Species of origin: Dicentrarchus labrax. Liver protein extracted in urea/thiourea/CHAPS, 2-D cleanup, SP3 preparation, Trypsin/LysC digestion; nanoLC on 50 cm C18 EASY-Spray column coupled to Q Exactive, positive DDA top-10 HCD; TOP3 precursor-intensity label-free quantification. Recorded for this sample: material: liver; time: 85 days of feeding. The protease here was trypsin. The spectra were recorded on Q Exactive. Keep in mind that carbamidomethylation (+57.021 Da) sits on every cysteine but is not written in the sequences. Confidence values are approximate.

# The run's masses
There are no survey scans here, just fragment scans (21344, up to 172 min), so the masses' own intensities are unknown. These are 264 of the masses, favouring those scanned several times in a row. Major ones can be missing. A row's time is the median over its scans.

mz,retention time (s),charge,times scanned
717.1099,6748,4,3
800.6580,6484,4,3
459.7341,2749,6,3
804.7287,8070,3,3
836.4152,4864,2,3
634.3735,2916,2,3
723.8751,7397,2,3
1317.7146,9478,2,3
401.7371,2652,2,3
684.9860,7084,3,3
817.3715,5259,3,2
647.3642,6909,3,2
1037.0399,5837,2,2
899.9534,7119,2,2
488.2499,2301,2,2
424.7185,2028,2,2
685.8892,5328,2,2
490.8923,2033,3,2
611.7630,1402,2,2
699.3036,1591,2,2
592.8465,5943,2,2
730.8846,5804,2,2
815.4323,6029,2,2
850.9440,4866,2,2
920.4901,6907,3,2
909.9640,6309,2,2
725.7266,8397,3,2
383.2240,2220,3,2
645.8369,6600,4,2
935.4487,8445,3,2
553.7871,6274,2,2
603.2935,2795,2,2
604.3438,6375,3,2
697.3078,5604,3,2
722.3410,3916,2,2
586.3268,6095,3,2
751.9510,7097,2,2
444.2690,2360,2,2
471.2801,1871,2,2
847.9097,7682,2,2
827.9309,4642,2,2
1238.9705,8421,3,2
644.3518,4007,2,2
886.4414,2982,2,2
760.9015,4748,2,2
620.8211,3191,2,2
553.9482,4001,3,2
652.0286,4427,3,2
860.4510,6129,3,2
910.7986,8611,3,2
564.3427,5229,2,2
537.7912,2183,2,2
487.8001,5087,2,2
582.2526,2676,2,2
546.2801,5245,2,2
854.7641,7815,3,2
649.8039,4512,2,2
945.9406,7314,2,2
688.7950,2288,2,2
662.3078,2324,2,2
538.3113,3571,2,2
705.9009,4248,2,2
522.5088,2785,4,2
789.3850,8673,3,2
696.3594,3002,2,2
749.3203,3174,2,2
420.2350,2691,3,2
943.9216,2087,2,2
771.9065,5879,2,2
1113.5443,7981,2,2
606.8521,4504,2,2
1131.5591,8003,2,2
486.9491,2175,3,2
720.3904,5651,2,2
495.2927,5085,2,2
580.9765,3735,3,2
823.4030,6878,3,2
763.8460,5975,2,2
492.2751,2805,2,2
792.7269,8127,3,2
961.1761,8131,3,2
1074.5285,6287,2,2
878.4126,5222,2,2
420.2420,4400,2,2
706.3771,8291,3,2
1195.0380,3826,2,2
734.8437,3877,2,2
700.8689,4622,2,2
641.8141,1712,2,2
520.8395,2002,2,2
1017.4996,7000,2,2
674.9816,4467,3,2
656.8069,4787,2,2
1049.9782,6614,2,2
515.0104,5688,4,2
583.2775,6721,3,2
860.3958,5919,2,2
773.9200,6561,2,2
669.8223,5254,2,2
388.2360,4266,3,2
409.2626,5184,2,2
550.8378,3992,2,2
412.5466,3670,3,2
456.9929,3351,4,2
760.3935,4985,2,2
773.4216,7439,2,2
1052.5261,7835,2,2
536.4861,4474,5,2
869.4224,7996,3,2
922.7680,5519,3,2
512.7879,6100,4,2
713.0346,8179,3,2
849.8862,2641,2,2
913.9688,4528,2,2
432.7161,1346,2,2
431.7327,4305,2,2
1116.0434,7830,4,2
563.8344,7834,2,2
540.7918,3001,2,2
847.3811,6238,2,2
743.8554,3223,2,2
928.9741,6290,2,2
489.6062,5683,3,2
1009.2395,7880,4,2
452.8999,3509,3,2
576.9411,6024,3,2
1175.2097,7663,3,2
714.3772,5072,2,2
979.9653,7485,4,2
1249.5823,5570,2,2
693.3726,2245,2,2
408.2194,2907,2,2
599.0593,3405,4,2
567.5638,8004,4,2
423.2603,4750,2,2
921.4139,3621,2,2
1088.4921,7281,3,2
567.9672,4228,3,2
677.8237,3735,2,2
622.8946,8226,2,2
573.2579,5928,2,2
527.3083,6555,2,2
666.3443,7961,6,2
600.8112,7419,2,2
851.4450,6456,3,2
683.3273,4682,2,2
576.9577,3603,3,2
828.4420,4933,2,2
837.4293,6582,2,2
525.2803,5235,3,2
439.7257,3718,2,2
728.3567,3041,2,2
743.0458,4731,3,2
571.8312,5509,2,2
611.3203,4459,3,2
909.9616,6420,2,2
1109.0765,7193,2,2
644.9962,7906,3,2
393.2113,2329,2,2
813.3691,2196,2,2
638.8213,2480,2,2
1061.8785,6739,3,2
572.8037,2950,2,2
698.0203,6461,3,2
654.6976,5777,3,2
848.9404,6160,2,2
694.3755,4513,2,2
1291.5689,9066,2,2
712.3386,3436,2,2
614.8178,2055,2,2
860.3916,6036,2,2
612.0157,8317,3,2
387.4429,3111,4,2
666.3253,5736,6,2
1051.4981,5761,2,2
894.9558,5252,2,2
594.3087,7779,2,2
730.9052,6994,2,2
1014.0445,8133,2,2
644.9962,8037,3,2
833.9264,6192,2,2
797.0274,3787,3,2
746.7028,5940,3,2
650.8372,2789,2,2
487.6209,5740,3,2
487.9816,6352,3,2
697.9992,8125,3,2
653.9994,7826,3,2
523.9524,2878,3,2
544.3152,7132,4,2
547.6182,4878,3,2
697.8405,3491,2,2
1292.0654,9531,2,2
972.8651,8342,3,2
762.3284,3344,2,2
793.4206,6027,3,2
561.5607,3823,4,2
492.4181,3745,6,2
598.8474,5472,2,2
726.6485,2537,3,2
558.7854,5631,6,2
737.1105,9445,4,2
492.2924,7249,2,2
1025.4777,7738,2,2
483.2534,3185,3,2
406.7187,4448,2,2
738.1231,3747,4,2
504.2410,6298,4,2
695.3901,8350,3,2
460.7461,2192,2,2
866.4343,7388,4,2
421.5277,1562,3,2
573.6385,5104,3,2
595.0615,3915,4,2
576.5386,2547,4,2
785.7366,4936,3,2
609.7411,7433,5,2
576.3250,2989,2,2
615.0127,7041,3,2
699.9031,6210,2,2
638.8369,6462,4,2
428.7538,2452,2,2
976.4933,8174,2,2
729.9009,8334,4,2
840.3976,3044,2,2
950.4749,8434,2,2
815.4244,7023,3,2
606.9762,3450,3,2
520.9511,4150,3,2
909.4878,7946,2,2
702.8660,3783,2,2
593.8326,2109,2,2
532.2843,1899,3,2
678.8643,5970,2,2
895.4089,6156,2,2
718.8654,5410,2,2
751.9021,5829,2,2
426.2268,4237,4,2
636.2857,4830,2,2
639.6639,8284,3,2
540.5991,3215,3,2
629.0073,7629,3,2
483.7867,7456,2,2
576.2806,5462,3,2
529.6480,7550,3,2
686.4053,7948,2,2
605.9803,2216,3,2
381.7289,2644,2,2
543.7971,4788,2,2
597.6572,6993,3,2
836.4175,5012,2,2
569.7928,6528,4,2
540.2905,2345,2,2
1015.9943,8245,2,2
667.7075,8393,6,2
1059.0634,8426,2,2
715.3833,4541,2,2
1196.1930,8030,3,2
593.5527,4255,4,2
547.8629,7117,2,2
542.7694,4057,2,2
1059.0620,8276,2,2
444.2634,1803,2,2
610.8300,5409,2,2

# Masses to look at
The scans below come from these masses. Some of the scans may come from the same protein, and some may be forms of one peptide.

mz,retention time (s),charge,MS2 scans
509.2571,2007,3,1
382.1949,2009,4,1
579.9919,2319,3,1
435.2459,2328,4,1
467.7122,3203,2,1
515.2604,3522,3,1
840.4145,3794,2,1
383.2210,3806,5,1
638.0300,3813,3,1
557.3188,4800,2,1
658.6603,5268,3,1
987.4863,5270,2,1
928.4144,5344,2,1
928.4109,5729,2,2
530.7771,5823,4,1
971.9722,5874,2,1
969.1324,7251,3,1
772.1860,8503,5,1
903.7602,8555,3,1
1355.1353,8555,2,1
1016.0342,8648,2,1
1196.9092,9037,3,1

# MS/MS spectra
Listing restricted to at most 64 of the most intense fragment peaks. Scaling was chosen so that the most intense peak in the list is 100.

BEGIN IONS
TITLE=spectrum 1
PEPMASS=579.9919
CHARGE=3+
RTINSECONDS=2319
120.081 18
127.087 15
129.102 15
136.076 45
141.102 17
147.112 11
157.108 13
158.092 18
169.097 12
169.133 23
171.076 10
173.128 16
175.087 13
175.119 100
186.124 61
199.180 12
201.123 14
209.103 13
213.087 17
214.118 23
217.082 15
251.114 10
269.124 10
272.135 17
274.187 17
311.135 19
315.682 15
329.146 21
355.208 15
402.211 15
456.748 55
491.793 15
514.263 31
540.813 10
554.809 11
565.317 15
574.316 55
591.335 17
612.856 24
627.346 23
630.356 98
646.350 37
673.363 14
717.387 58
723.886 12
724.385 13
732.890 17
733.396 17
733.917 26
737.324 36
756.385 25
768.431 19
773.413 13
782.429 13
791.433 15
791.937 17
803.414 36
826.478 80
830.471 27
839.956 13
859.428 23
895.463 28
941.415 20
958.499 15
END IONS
Proposed sequence: RDLEIERPVPGTTVR [99%]
Annotation:
157.108  y1-H2O
158.092  y1-NH3
173.128  TV-CO internal
175.119  y1
201.123  TV internal
272.135  b2
274.187  y2
315.682  y6++
456.748  b7++
491.793  y9++
514.263  b4
554.809  b9++
574.316  p-NH3+++
612.856  y11++
627.346  b5
630.356  y6
673.363  b12-H2O++
723.886  b13-H2O++
724.385  b13-NH3++
732.890  b13++
733.396  b13++ iso1
733.917  y13++
756.385  b6
782.429  b14++
791.433  y14++
791.937  y14++ iso1
826.478  y8
895.463  b7-NH3

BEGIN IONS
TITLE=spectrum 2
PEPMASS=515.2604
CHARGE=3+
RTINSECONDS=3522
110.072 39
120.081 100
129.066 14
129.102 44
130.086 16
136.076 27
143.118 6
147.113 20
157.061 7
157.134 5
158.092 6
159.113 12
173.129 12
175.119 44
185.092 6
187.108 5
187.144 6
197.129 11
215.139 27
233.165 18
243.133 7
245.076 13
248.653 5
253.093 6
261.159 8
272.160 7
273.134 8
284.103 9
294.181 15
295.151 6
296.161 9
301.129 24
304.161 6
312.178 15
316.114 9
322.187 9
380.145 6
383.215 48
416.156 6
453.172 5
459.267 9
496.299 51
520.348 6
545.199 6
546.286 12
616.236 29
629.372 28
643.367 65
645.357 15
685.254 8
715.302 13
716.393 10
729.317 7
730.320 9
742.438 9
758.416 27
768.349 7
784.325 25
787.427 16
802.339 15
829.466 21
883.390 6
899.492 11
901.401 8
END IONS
Proposed sequence: YHDEAVSVFLAHR [99%]
Annotation:
110.072  Imm-H
120.081  Imm-F
136.076  Imm-Y
158.092  y1-NH3
159.113  VS-CO internal
175.119  y1
187.108  VS internal
233.165  FL-CO internal
245.076  DE internal
248.653  y4++
253.093  HD internal
261.159  FL internal
273.134  a2
295.151  y2-NH3
301.129  b2
312.178  y2
316.114  DEA internal
322.187  y5++
383.215  y3
416.156  b3
453.172  HDEA internal
496.299  y4
545.199  b4
616.236  b5
643.367  y5
715.302  b6
742.438  y6
784.325  b7-H2O
802.339  b7
829.466  y7
883.390  b8-H2O
901.401  b8

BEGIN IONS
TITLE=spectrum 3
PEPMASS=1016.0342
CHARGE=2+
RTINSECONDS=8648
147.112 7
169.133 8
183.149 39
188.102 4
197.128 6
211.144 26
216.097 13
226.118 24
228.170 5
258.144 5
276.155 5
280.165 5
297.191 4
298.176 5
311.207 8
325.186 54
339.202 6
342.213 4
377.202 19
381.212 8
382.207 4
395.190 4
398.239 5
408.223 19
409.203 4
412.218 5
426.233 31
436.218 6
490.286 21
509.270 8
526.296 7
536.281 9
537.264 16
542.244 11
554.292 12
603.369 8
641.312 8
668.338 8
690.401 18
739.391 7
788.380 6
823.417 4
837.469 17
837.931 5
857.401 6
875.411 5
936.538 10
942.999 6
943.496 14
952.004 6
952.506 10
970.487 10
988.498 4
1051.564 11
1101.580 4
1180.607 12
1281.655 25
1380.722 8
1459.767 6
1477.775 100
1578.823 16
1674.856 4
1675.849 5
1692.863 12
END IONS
Proposed sequence: GAPLNTPVTEDVFSILTEK [99%]
Annotation:
147.112  y1
169.133  PV-CO internal
183.149  PL-CO internal
188.102  NT-CO internal
197.128  PV internal
211.144  PL internal
216.097  NT internal
226.118  b3
258.144  y2-H2O
276.155  y2
280.165  TPV-H2O internal
298.176  TPV internal
311.207  a4
325.186  PLN internal
339.202  b4
377.202  y3
412.218  NTPV internal
426.233  PLNT internal
436.218  b5-NH3
490.286  y4
526.296  a6
536.281  b6-H2O
537.264  b6-NH3
542.244  PVTED internal
554.292  b6
603.369  y5
641.312  PVTEDV internal
690.401  y6
739.391  y13++
837.469  y7
837.931  y15-H2O++
936.538  y8
942.999  y17-H2O++
943.496  y17-NH3++
952.004  y17++
952.506  y17++ iso1
1051.564  y9
1180.607  y10
1281.655  y11
1380.722  y12
1459.767  y13-H2O
1477.775  y13
1578.823  y14
1674.856  y15-H2O
1675.849  y15-NH3
1692.863  y15

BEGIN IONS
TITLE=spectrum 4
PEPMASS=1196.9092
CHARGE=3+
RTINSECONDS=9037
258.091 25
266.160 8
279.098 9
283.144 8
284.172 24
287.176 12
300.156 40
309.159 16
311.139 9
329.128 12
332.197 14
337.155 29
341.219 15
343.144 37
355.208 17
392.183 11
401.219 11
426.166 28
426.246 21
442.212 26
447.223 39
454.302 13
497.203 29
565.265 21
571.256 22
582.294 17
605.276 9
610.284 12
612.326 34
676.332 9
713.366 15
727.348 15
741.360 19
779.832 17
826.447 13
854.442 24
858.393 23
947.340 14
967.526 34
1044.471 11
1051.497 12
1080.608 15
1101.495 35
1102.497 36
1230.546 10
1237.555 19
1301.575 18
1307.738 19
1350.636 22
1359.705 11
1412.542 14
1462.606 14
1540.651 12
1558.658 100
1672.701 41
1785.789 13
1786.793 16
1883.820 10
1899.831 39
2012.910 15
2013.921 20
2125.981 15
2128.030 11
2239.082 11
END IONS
Proposed sequence: FALDYPNMVEGLLLININPCAEGWMDWAAHK [99%]
Annotation:
258.091  PC internal
266.160  y2-H2O
279.098  DY internal
284.172  y2
300.156  ALD internal
329.128  PCA internal
332.197  b3
341.219  LIN internal
343.144  PNM internal
355.208  y3
392.183  LDY internal
426.246  y4
442.212  PNMV internal
447.223  b4
454.302  LLIN internal
571.256  PNMVE internal
582.294  a5
610.284  b5
612.326  y5
727.348  y6
779.832  y13++
858.393  y7
1044.471  y8
1051.497  b9
1101.495  y9
1102.497  y9 iso1
1230.546  y10
1237.555  b11
1301.575  y11
1350.636  b12
1540.651  y13-H2O
1558.658  y13
1672.701  y14
1785.789  y15
1786.793  y15 iso1
1899.831  y16
2012.910  y17
2013.921  y17 iso1
2125.981  y18
2239.082  y19

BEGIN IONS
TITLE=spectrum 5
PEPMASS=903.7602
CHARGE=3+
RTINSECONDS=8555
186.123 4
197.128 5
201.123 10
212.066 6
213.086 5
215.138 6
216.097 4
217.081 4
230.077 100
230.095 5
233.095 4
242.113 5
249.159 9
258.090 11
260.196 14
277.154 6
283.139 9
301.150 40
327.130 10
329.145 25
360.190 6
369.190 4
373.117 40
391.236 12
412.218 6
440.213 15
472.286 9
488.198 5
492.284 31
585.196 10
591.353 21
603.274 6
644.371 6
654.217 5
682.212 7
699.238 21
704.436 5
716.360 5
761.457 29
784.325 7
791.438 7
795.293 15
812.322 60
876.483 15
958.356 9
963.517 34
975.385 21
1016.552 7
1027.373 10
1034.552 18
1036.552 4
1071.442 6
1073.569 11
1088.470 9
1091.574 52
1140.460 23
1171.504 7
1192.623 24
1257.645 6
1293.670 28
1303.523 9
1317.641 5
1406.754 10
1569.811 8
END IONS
Proposed sequence: DGGVPCDPDNIYLTTGASDGIVTMLK [99%]
Annotation:
197.128  VP internal
201.123  VT internal
212.066  b3-H2O
213.086  DP internal
215.138  LT internal
216.097  GAS internal
230.077  b3
230.095  PC-CO internal
233.095  TM internal
249.159  IY-CO internal
258.090  PC internal
260.196  y2
277.154  IY internal
301.150  a4
327.130  PDN internal
329.145  b4
373.117  PCD internal
391.236  y3
440.213  PDNI internal
492.284  y4
585.196  PCDPD internal
591.353  y5
603.274  PDNIY internal
699.238  PCDPDN internal
704.436  y6
716.360  PDNIYL internal
761.457  y7
876.483  y8
963.517  y9
1016.552  y10-H2O
1027.373  b10
1034.552  y10
1073.569  y11-H2O
1091.574  y11
1140.460  b11
1192.623  y12
1293.670  y13
1303.523  b12
1406.754  y14
1569.811  y15

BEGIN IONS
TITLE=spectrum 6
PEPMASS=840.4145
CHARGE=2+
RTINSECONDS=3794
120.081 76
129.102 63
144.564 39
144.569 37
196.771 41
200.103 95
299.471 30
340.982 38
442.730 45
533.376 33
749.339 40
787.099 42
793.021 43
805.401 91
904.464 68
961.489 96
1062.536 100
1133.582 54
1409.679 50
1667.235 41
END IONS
Proposed sequence: AQAEFATGVMSNQAVR [90%]
Annotation:
120.081  Imm-F
200.103  b2
805.401  y7
904.464  y8
961.489  y9
1062.536  y10
1133.582  y11
1409.679  y13

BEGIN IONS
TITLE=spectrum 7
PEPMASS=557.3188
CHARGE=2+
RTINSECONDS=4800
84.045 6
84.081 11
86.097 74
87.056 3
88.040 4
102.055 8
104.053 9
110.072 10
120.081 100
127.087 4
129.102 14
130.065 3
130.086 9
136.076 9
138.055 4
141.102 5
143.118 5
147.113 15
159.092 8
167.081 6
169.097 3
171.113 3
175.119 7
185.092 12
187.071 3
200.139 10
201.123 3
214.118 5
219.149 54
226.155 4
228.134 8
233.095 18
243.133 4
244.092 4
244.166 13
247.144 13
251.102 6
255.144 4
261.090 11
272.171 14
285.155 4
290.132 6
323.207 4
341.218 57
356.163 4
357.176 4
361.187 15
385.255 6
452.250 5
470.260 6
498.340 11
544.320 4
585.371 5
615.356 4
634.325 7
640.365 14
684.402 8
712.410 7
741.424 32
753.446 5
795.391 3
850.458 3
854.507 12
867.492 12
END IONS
Proposed sequence: not identified

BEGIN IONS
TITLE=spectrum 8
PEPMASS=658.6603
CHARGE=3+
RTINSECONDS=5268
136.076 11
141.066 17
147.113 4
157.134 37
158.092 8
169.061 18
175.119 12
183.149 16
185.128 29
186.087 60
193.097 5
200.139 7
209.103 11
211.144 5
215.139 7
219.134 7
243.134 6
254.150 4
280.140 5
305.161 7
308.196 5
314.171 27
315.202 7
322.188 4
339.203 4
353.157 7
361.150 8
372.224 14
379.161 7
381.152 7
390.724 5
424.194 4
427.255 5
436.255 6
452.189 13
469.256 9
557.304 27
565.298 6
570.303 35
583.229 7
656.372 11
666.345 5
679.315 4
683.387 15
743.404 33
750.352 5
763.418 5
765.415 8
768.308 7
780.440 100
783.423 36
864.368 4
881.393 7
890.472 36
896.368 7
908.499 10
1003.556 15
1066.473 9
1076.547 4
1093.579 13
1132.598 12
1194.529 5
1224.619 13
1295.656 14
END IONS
Proposed sequence: ANIGDAHAMGQQPITFFR [99%]
Annotation:
158.092  a2
169.061  b2-NH3
175.119  y1
183.149  PI-CO internal
186.087  b2
209.103  AH internal
211.144  PI internal
215.139  IT internal
280.140  AHA internal
305.161  y2-NH3
322.188  y2
339.203  QPI internal
381.152  GDAH internal
390.724  y6++
469.256  y3
570.303  y4
679.315  b7
683.387  y5
750.352  b8
763.418  y6-NH3
780.440  y6
864.368  b9-NH3
881.393  b9
908.499  y7
1066.473  b11
1076.547  y9-NH3
1093.579  y9
1194.529  b12
1224.619  y10
1295.656  y11

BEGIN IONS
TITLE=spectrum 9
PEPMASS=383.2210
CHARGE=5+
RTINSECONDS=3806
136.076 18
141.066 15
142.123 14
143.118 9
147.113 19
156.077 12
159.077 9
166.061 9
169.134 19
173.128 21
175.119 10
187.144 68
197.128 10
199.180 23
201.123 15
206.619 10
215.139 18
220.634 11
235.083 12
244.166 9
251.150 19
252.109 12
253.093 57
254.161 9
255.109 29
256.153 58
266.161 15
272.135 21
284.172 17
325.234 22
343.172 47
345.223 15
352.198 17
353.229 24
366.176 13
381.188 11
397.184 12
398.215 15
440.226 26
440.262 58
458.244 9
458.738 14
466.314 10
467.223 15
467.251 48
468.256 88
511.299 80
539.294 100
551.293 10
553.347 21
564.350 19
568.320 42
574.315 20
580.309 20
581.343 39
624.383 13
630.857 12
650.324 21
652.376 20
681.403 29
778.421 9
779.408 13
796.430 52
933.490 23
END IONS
Proposed sequence: ADRPVILTIHDIGLNHK [99%]
Annotation:
147.113  y1
159.077  a2
169.134  PV-CO internal
187.144  LT-CO internal
197.128  PV internal
215.139  LT internal
251.150  IH internal
252.109  NH internal
253.093  HD internal
254.161  RP internal
256.153  y4++
266.161  y2-H2O
272.135  DR internal
284.172  y2
343.172  b3
352.198  TIH internal
353.229  RPV internal
366.176  IHD internal
381.188  y3-NH3
398.215  y3
440.226  b4
458.244  y8-H2O++
458.738  y8-NH3++
466.314  RPVI internal
467.223  TIHD internal
467.251  y8++
468.256  DRPV internal
511.299  y4
539.294  b5
551.293  y5-NH3
568.320  y5
574.315  y10++
624.383  a6
630.857  y11++
652.376  b6
681.403  y6
778.421  y7-H2O
779.408  y7-NH3
796.430  y7
933.490  y8

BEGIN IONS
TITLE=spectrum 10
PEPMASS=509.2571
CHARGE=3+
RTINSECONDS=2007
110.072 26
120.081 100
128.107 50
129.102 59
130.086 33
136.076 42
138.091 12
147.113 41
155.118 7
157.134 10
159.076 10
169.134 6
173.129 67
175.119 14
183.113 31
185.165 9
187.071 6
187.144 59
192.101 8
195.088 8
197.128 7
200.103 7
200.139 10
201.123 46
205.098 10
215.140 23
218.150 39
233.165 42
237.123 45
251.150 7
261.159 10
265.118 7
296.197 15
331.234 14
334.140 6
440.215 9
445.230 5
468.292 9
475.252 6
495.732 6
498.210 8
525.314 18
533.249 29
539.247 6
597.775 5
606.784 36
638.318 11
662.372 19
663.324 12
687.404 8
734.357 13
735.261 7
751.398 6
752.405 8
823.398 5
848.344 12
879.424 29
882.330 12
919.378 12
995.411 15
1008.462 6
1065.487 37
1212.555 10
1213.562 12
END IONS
Proposed sequence: VTLFGEGCHGHLAK [99%]
Annotation:
110.072  Imm-H
120.081  Imm-F
129.102  y1-H2O
130.086  y1-NH3
147.113  y1
159.076  GE-CO internal
173.129  a2
183.113  b2-H2O
187.071  GE internal
187.144  TL-CO internal
195.088  HG internal
197.128  TL-H2O internal
200.139  y2-H2O
201.123  b2
205.098  FG internal
215.140  TL internal
218.150  y2
233.165  LF-CO internal
251.150  HL internal
261.159  LF internal
296.197  b3-H2O
331.234  y3
334.140  FGE internal
440.215  y8++
445.230  HGHL internal
468.292  y4
495.732  y9-H2O++
525.314  y5
533.249  y10++
597.775  y11-H2O++
606.784  y11++
662.372  y6
663.324  y12++
879.424  y8
1008.462  y9
1065.487  y10
1212.555  y11
1213.562  y11 iso1

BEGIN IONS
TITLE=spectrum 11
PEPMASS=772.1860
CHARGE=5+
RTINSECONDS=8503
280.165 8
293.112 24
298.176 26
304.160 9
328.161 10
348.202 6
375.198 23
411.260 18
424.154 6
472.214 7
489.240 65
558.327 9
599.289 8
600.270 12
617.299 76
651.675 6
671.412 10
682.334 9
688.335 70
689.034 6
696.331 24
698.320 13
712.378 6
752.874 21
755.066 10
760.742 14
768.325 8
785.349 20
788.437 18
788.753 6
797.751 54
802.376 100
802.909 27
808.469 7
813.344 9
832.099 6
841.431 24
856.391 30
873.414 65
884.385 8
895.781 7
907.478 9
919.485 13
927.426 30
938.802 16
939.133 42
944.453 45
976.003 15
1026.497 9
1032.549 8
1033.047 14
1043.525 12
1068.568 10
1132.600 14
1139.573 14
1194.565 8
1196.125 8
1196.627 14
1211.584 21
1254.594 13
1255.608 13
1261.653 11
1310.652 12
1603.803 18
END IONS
Proposed sequence: SPILFLHSEDDHLVPIHIAQQMYEVAANAQNAER [99%]
Annotation:
280.165  b3-H2O
293.112  YE internal
298.176  b3
304.160  y2
328.161  AQQ internal
348.202  PIH internal
375.198  y3
411.260  b4
424.154  MYE internal
472.214  y4-NH3
489.240  y4
558.327  b5
599.289  y5-H2O
600.270  y5-NH3
617.299  y5
671.412  b6
688.335  y6
696.331  b12++
712.378  b19+++
752.874  b13++
755.066  b20+++
785.349  y7-NH3
797.751  b21+++
802.376  y7
808.469  b7
841.431  b22+++
856.391  y8-NH3
873.414  y8
895.781  b23+++
907.478  b16++
927.426  y9-NH3
938.802  b24+++
939.133  b24+++ iso1
944.453  y9
976.003  b17++
1026.497  y10-NH3
1032.549  b18++
1033.047  b18++ iso1
1043.525  y10
1139.573  b10
1196.125  b21++
1196.627  b21++ iso1
1254.594  b11
1255.608  b11 iso1
1261.653  b22++
1603.803  b14

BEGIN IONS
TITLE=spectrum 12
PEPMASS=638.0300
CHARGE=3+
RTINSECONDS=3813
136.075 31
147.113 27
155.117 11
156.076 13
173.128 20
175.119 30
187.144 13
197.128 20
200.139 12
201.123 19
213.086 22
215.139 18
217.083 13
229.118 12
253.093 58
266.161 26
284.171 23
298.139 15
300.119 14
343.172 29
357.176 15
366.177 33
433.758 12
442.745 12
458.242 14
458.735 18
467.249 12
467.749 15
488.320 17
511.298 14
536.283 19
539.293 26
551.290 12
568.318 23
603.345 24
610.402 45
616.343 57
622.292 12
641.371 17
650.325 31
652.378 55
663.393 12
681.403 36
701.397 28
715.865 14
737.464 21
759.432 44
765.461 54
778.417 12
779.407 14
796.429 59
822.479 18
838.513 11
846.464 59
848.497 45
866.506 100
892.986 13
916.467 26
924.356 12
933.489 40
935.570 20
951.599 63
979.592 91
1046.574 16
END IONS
The same neutral mass as scan 9, in a different charge state and at about the same time. Shared peaks include scan 9's y1, y2, y4, y5, y6, y7, y8 and y8++.
Proposed sequence: ADRPVILTIHDIGLNHK [99%]
Annotation:
147.113  y1
187.144  LT-CO internal
197.128  PV internal
201.123  DI-CO internal
215.139  LT internal
229.118  DI internal
253.093  HD internal
266.161  y2-H2O
284.171  y2
343.172  b3
366.177  IHD internal
433.758  b8++
458.242  y8-H2O++
458.735  y8-NH3++
467.249  y8++
511.298  y4
539.293  b5
551.290  y5-NH3
568.318  y5
616.343  b11++
652.378  b6
681.403  y6
701.397  b13++
737.464  a7
765.461  b7
778.417  y7-H2O
779.407  y7-NH3
796.429  y7
838.513  a8
848.497  b8-H2O
866.506  b8
916.467  y8-NH3
933.489  y8
951.599  a9
979.592  b9
1046.574  y9

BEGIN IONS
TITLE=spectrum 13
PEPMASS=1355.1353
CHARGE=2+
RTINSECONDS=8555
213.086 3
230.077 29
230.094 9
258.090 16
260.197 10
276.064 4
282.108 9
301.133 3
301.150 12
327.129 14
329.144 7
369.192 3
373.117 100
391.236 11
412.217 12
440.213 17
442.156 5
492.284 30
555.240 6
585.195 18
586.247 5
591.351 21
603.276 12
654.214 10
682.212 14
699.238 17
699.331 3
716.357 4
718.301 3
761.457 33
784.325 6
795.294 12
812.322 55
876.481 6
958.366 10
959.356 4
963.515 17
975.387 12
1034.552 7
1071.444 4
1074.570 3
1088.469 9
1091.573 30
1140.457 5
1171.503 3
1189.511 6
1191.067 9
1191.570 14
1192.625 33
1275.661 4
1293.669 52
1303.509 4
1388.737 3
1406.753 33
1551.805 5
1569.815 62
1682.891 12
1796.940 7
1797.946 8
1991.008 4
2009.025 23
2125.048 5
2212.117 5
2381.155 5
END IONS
The same neutral mass as scan 5, in a different charge state and at about the same time. Shared peaks include that scan's y8, y9, y10, y11, y12, y13, y14 and y15.
Proposed sequence: DGGVPCDPDNIYLTTGASDGIVTMLK [99%]
Annotation:
213.086  DP internal
230.077  b3
230.094  PC-CO internal
258.090  PC internal
260.197  y2
276.064  CD internal
301.150  a4
327.129  PDN internal
329.144  b4
373.117  PCD internal
391.236  y3
440.213  PDNI internal
442.156  DPDN internal
492.284  y4
585.195  PCDPD internal
591.351  y5
603.276  PDNIY internal
699.238  PCDPDN internal
716.357  PDNIYL internal
761.457  y7
876.481  y8
963.515  y9
1034.552  y10
1091.573  y11
1140.457  b11
1191.067  y22++
1191.570  y22++ iso1
1192.625  y12
1275.661  y13-H2O
1293.669  y13
1388.737  y14-H2O
1406.753  y14
1551.805  y15-H2O
1569.815  y15
1682.891  y16
1796.940  y17
1797.946  y17 iso1
1991.008  y19-H2O
2009.025  y19

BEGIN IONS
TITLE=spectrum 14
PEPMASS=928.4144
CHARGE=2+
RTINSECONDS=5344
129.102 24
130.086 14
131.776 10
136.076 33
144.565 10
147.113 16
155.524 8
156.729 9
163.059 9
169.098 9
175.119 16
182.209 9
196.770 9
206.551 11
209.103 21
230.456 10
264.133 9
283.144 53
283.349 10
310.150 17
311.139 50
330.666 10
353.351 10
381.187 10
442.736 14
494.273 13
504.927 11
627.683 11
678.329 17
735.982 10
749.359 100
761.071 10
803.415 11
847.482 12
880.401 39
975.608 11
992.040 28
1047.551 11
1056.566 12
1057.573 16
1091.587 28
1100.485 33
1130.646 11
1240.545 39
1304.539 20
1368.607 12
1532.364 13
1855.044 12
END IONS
Proposed sequence: YFIQGM(ox)GYMPSASMTR [90%]
Annotation:
136.076  Imm-Y
175.119  y1
283.144  a2
311.139  b2
749.359  y7
880.401  y8
1100.485  y10
1240.545  y12-CH4SO
1304.539  y12
1368.607  y13-CH4SO

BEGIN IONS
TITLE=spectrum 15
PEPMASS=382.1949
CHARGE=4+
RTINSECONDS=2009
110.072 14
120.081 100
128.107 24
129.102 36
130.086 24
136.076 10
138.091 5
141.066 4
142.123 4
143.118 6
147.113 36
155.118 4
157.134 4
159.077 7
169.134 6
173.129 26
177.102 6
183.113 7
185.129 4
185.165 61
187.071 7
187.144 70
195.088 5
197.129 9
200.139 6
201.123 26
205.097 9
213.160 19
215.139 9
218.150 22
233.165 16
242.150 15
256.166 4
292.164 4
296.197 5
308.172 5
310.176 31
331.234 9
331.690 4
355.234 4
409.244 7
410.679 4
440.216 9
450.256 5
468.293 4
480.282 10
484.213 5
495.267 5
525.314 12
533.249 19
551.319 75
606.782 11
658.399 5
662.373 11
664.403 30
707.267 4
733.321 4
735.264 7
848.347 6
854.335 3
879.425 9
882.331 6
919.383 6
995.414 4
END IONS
The same neutral mass as scan 10, at another charge and at about the same time. The peaks in common include that scan's y3, y4, y5, y6, y8, y8++, y10++ and y11++.
Proposed sequence: VTLFGEGCHGHLAK [99%]
Annotation:
110.072  Imm-H
120.081  Imm-F
129.102  y1-H2O
130.086  y1-NH3
147.113  y1
173.129  a2
183.113  b2-H2O
200.139  y2-H2O
201.123  b2
218.150  y2
296.197  b3-H2O
308.172  GHL internal
331.234  y3
331.690  y6++
440.216  y8++
468.293  y4
525.314  y5
533.249  y10++
606.782  y11++
662.373  y6
879.425  y8
Probable co-eluting peptide: VLAAVYK (2+, m/z 382.24): b2 213.160, y2 310.176, b4 355.234, y3 409.244, y4 480.282, y5 551.319, y6 664.403

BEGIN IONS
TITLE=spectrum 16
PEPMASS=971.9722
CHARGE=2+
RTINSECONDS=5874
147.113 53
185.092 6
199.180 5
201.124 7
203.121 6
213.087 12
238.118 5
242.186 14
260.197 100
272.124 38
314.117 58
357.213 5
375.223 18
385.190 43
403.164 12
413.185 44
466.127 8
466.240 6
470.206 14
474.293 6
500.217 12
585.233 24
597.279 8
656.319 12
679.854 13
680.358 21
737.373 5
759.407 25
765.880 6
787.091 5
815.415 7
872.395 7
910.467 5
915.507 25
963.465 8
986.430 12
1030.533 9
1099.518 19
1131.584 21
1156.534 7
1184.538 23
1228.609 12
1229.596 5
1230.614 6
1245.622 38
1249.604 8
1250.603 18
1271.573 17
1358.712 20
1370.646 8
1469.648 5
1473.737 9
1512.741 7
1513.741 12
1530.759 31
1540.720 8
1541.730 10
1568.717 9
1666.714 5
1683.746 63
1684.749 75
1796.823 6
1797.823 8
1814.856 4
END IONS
Proposed sequence: (pyro)-QAMVGDINTDRPGMVDLK [99%]
Annotation:
147.113  y1
242.186  y2-H2O
260.197  y2
272.124  VGD internal
314.117  b3
357.213  y3-H2O
375.223  y3
385.190  a4
403.164  MVGD internal
413.185  b4
470.206  b5
474.293  y4
500.217  PGMVD internal
585.233  b6
679.854  y12++
680.358  y12++ iso1
737.373  y13++
759.407  y7
765.880  y14++
815.415  y15++
915.507  y8
963.465  p-NH3++
1030.533  y9
1131.584  y10
1156.534  a11
1184.538  b11
1228.609  y11-NH3
1245.622  y11
1358.712  y12
1469.648  b14
1473.737  y13
1512.741  y14-H2O
1513.741  y14-NH3
1530.759  y14
1540.720  a15
1541.730  a15 iso1
1568.717  b15
1666.714  b16-NH3
1683.746  b16
1684.749  b16 iso1
1796.823  b17
1797.823  b17 iso1

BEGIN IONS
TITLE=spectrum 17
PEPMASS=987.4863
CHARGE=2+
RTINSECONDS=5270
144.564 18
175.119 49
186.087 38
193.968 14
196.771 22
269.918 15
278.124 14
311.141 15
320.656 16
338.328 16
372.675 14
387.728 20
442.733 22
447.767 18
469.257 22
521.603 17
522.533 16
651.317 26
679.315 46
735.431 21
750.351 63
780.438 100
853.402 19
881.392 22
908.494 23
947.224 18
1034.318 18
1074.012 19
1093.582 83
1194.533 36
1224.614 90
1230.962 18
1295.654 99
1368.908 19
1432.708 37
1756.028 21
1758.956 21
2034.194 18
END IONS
The same neutral mass as scan 8, at another charge and at about the same time. Recurring here: scan 8's b12, y1, y3, y6, y7, y9, y10 and y11.
Proposed sequence: ANIGDAHAMGQQPITFFR [99%]
Annotation:
175.119  y1
186.087  b2
469.257  y3
651.317  a7
679.315  b7
750.351  b8
780.438  y6
853.402  a9
881.392  b9
908.494  y7
1093.582  y9
1194.533  b12
1224.614  y10
1295.654  y11
1432.708  y12

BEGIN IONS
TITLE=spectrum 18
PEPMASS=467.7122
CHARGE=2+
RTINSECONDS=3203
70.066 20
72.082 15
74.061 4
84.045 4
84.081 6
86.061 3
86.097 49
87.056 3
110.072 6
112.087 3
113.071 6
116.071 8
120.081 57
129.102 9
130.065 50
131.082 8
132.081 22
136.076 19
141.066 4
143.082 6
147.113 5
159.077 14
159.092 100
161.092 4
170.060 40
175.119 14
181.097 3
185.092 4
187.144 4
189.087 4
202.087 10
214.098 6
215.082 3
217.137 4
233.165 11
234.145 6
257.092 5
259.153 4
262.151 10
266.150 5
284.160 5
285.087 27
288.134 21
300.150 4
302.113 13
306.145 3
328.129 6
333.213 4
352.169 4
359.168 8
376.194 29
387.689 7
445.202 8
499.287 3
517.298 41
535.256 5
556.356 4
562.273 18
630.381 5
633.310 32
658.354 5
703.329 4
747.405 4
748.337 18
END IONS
Proposed sequence: WDAWNSR [99%]
Annotation:
87.056  Imm-N
112.087  Imm-R-NH3
159.092  Imm-W
175.119  y1
262.151  y2
302.113  b2
359.168  y3-NH3
376.194  y3
562.273  y4
633.310  y5
748.337  y6

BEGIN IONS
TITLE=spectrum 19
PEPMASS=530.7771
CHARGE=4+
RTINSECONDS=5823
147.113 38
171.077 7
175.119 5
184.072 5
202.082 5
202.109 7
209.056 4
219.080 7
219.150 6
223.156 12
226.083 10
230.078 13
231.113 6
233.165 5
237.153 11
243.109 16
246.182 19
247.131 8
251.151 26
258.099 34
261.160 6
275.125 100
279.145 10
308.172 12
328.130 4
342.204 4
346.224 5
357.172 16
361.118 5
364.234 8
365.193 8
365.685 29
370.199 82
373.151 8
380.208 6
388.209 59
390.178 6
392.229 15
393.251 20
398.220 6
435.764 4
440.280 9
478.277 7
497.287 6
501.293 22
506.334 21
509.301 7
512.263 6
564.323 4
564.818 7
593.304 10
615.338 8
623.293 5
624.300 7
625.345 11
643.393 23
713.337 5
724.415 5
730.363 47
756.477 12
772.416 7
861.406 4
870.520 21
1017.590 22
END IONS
Proposed sequence: HHILNDMNQFNLHLFVK [99%]
Annotation:
147.113  y1
202.082  ND-CO internal
230.078  ND internal
233.165  LF-CO internal
243.109  NQ internal
246.182  y2
247.131  a2
251.151  b4++
261.160  LF internal
275.125  b2
308.172  b5++
357.172  b6-NH3++
361.118  NDM internal
364.234  HIL internal
365.193  NLH internal
365.685  b6++
370.199  b3-H2O
388.209  b3
390.178  NQF internal
393.251  y3
398.220  HLF internal
435.764  y7++
478.277  HILN internal
497.287  HLFV internal
501.293  b4
506.334  y4
509.301  y8++
512.263  FNLH internal
564.818  y9-NH3++
615.338  b5
643.393  y5
713.337  b6-NH3
730.363  b6
756.477  y6
861.406  b7
870.520  y7
1017.590  y8

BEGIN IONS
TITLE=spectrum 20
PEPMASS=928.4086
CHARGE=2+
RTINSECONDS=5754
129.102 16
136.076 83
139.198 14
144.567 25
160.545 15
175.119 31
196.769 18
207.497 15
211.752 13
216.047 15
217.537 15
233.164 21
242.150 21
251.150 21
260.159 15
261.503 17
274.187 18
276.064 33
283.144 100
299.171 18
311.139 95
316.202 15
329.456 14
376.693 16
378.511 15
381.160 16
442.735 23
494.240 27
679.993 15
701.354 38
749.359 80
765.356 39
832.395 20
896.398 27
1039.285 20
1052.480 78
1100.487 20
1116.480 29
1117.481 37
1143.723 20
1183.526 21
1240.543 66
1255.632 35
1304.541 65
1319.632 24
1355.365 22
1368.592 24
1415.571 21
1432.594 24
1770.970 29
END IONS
Same precursor as scan 14, but 7 min later. A modification may sit on another residue here, which would move the fragments between the two sites. The peaks in common include scan 14's b2, y1, y7 and y12.
Proposed sequence: YFIQGMGYM(ox)PSASMTR [90%]
Annotation:
136.076  Imm-Y
175.119  y1
283.144  a2
299.171  IQG internal
311.139  b2
494.240  y4
749.359  y7
832.395  y8-CH4SO
896.398  y8
1052.480  y10-CH4SO
1116.480  y10
1117.481  y10 iso1
1183.526  y11-CH4SO
1240.543  y12-CH4SO
1304.541  y12
1415.571  y13-NH3
1432.594  y13

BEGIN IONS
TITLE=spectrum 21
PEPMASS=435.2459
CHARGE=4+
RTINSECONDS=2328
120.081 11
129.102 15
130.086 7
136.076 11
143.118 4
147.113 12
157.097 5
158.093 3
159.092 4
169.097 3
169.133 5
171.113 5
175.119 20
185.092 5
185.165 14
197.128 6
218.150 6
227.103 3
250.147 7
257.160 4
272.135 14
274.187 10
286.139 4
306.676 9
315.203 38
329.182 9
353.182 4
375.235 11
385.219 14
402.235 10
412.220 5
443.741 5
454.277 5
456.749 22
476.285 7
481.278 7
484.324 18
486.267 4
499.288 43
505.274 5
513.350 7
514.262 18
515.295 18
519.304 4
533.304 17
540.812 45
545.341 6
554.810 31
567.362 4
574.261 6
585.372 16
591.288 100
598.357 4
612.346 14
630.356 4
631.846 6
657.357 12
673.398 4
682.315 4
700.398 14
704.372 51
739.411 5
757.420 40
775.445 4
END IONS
Same neutral mass as scan 1, in a different charge state and at about the same time. Recurring here: scan 1's b2, b4, b7++, b9++, y1, y2 and y6.
Proposed sequence: RDLEIERPVPGTTVR [99%]
Annotation:
158.093  y1-NH3
175.119  y1
257.160  y2-NH3
272.135  b2
274.187  y2
306.676  y6-H2O++
375.235  y3
385.219  b3
456.749  b7++
476.285  y4
486.267  a4
505.274  b8++
514.262  b4
515.295  y5-H2O
533.304  y5
554.810  b9++
612.346  y6-H2O
630.356  y6
631.846  b11++

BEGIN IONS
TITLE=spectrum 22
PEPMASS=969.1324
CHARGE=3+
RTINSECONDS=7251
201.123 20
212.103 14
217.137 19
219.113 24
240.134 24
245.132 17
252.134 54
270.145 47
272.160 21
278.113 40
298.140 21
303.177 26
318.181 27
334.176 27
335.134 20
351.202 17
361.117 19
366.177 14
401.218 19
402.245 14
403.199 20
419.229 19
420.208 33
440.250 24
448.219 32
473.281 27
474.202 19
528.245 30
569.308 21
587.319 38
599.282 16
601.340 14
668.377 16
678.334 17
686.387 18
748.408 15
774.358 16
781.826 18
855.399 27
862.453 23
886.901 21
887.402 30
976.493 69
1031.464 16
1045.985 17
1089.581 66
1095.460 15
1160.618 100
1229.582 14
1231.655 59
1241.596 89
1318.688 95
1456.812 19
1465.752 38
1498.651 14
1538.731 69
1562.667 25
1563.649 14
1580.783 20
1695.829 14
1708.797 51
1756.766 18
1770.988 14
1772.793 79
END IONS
Proposed sequence: none found

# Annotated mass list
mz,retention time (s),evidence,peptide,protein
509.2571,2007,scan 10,VTLFGEGCHGHLAK,etfdh
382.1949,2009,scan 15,VTLFGEGCHGHLAK,etfdh
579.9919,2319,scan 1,RDLEIERPVPGTTVR,ndrg1a
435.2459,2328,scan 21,RDLEIERPVPGTTVR,ndrg1a
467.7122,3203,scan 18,WDAWNSR,Acyl-CoA binding domain containing 7 (A0A8C4I8X7)
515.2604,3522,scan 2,YHDEAVSVFLAHR,lta4h
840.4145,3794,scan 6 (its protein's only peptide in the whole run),AQAEFATGVMSNQAVR,scamp3 (rests on one peptide)
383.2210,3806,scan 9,ADRPVILTIHDIGLNHK,ndrg1a
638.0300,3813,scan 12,ADRPVILTIHDIGLNHK,ndrg1a
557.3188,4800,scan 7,no label,-
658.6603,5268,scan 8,ANIGDAHAMGQQPITFFR,gpt
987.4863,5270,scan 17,ANIGDAHAMGQQPITFFR,gpt
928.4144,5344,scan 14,YFIQGM(ox)GYMPSASMTR,ndrg1a
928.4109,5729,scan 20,YFIQGMGYM(ox)PSASMTR,ndrg1a
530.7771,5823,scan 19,HHILNDMNQFNLHLFVK,ndrg1a
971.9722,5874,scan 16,(pyro)-QAMVGDINTDRPGMVDLK,Acyl-CoA binding domain containing 7 (A0A8C4I8X7)
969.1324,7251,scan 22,no label,-
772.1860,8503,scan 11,SPILFLHSEDDHLVPIHIAQQMYEVAANAQNAER,si:ch211-117n7.7
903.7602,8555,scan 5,DGGVPCDPDNIYLTTGASDGIVTMLK,gpt
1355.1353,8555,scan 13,DGGVPCDPDNIYLTTGASDGIVTMLK,gpt
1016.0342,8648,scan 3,GAPLNTPVTEDVFSILTEK,etfdh
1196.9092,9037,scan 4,FALDYPNMVEGLLLININPCAEGWMDWAAHK,ndrg1a

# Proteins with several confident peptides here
- Scans 1, 4, 9, 12, 14, 19, 20 and 21: 5 peptides of N-myc downstream regulated 1a (ndrg1a, A0A8C4I191). These scans cover residues 158-174, 253-283, 317-333, 339-353 and 411-426 of its 504 residues.
- Scans 3, 10 and 15: 2 peptides of Electron transfer flavoprotein-ubiquinone oxidoreductase (etfdh, A0A8C4HPZ1). These scans cover residues 142-160 and 248-261 of its 624 residues.
- Scans 5, 8, 13 and 17: 2 peptides of alanine transaminase (gpt, A0A8C4HGV0). These scans cover residues 144-161 and 222-247 of its 573 residues.
- Scans 16 and 18: 2 peptides of Acyl-CoA binding domain containing 7 (A0A8C4I8X7). These scans cover residues 37-54 and 59-65 of its 90 residues.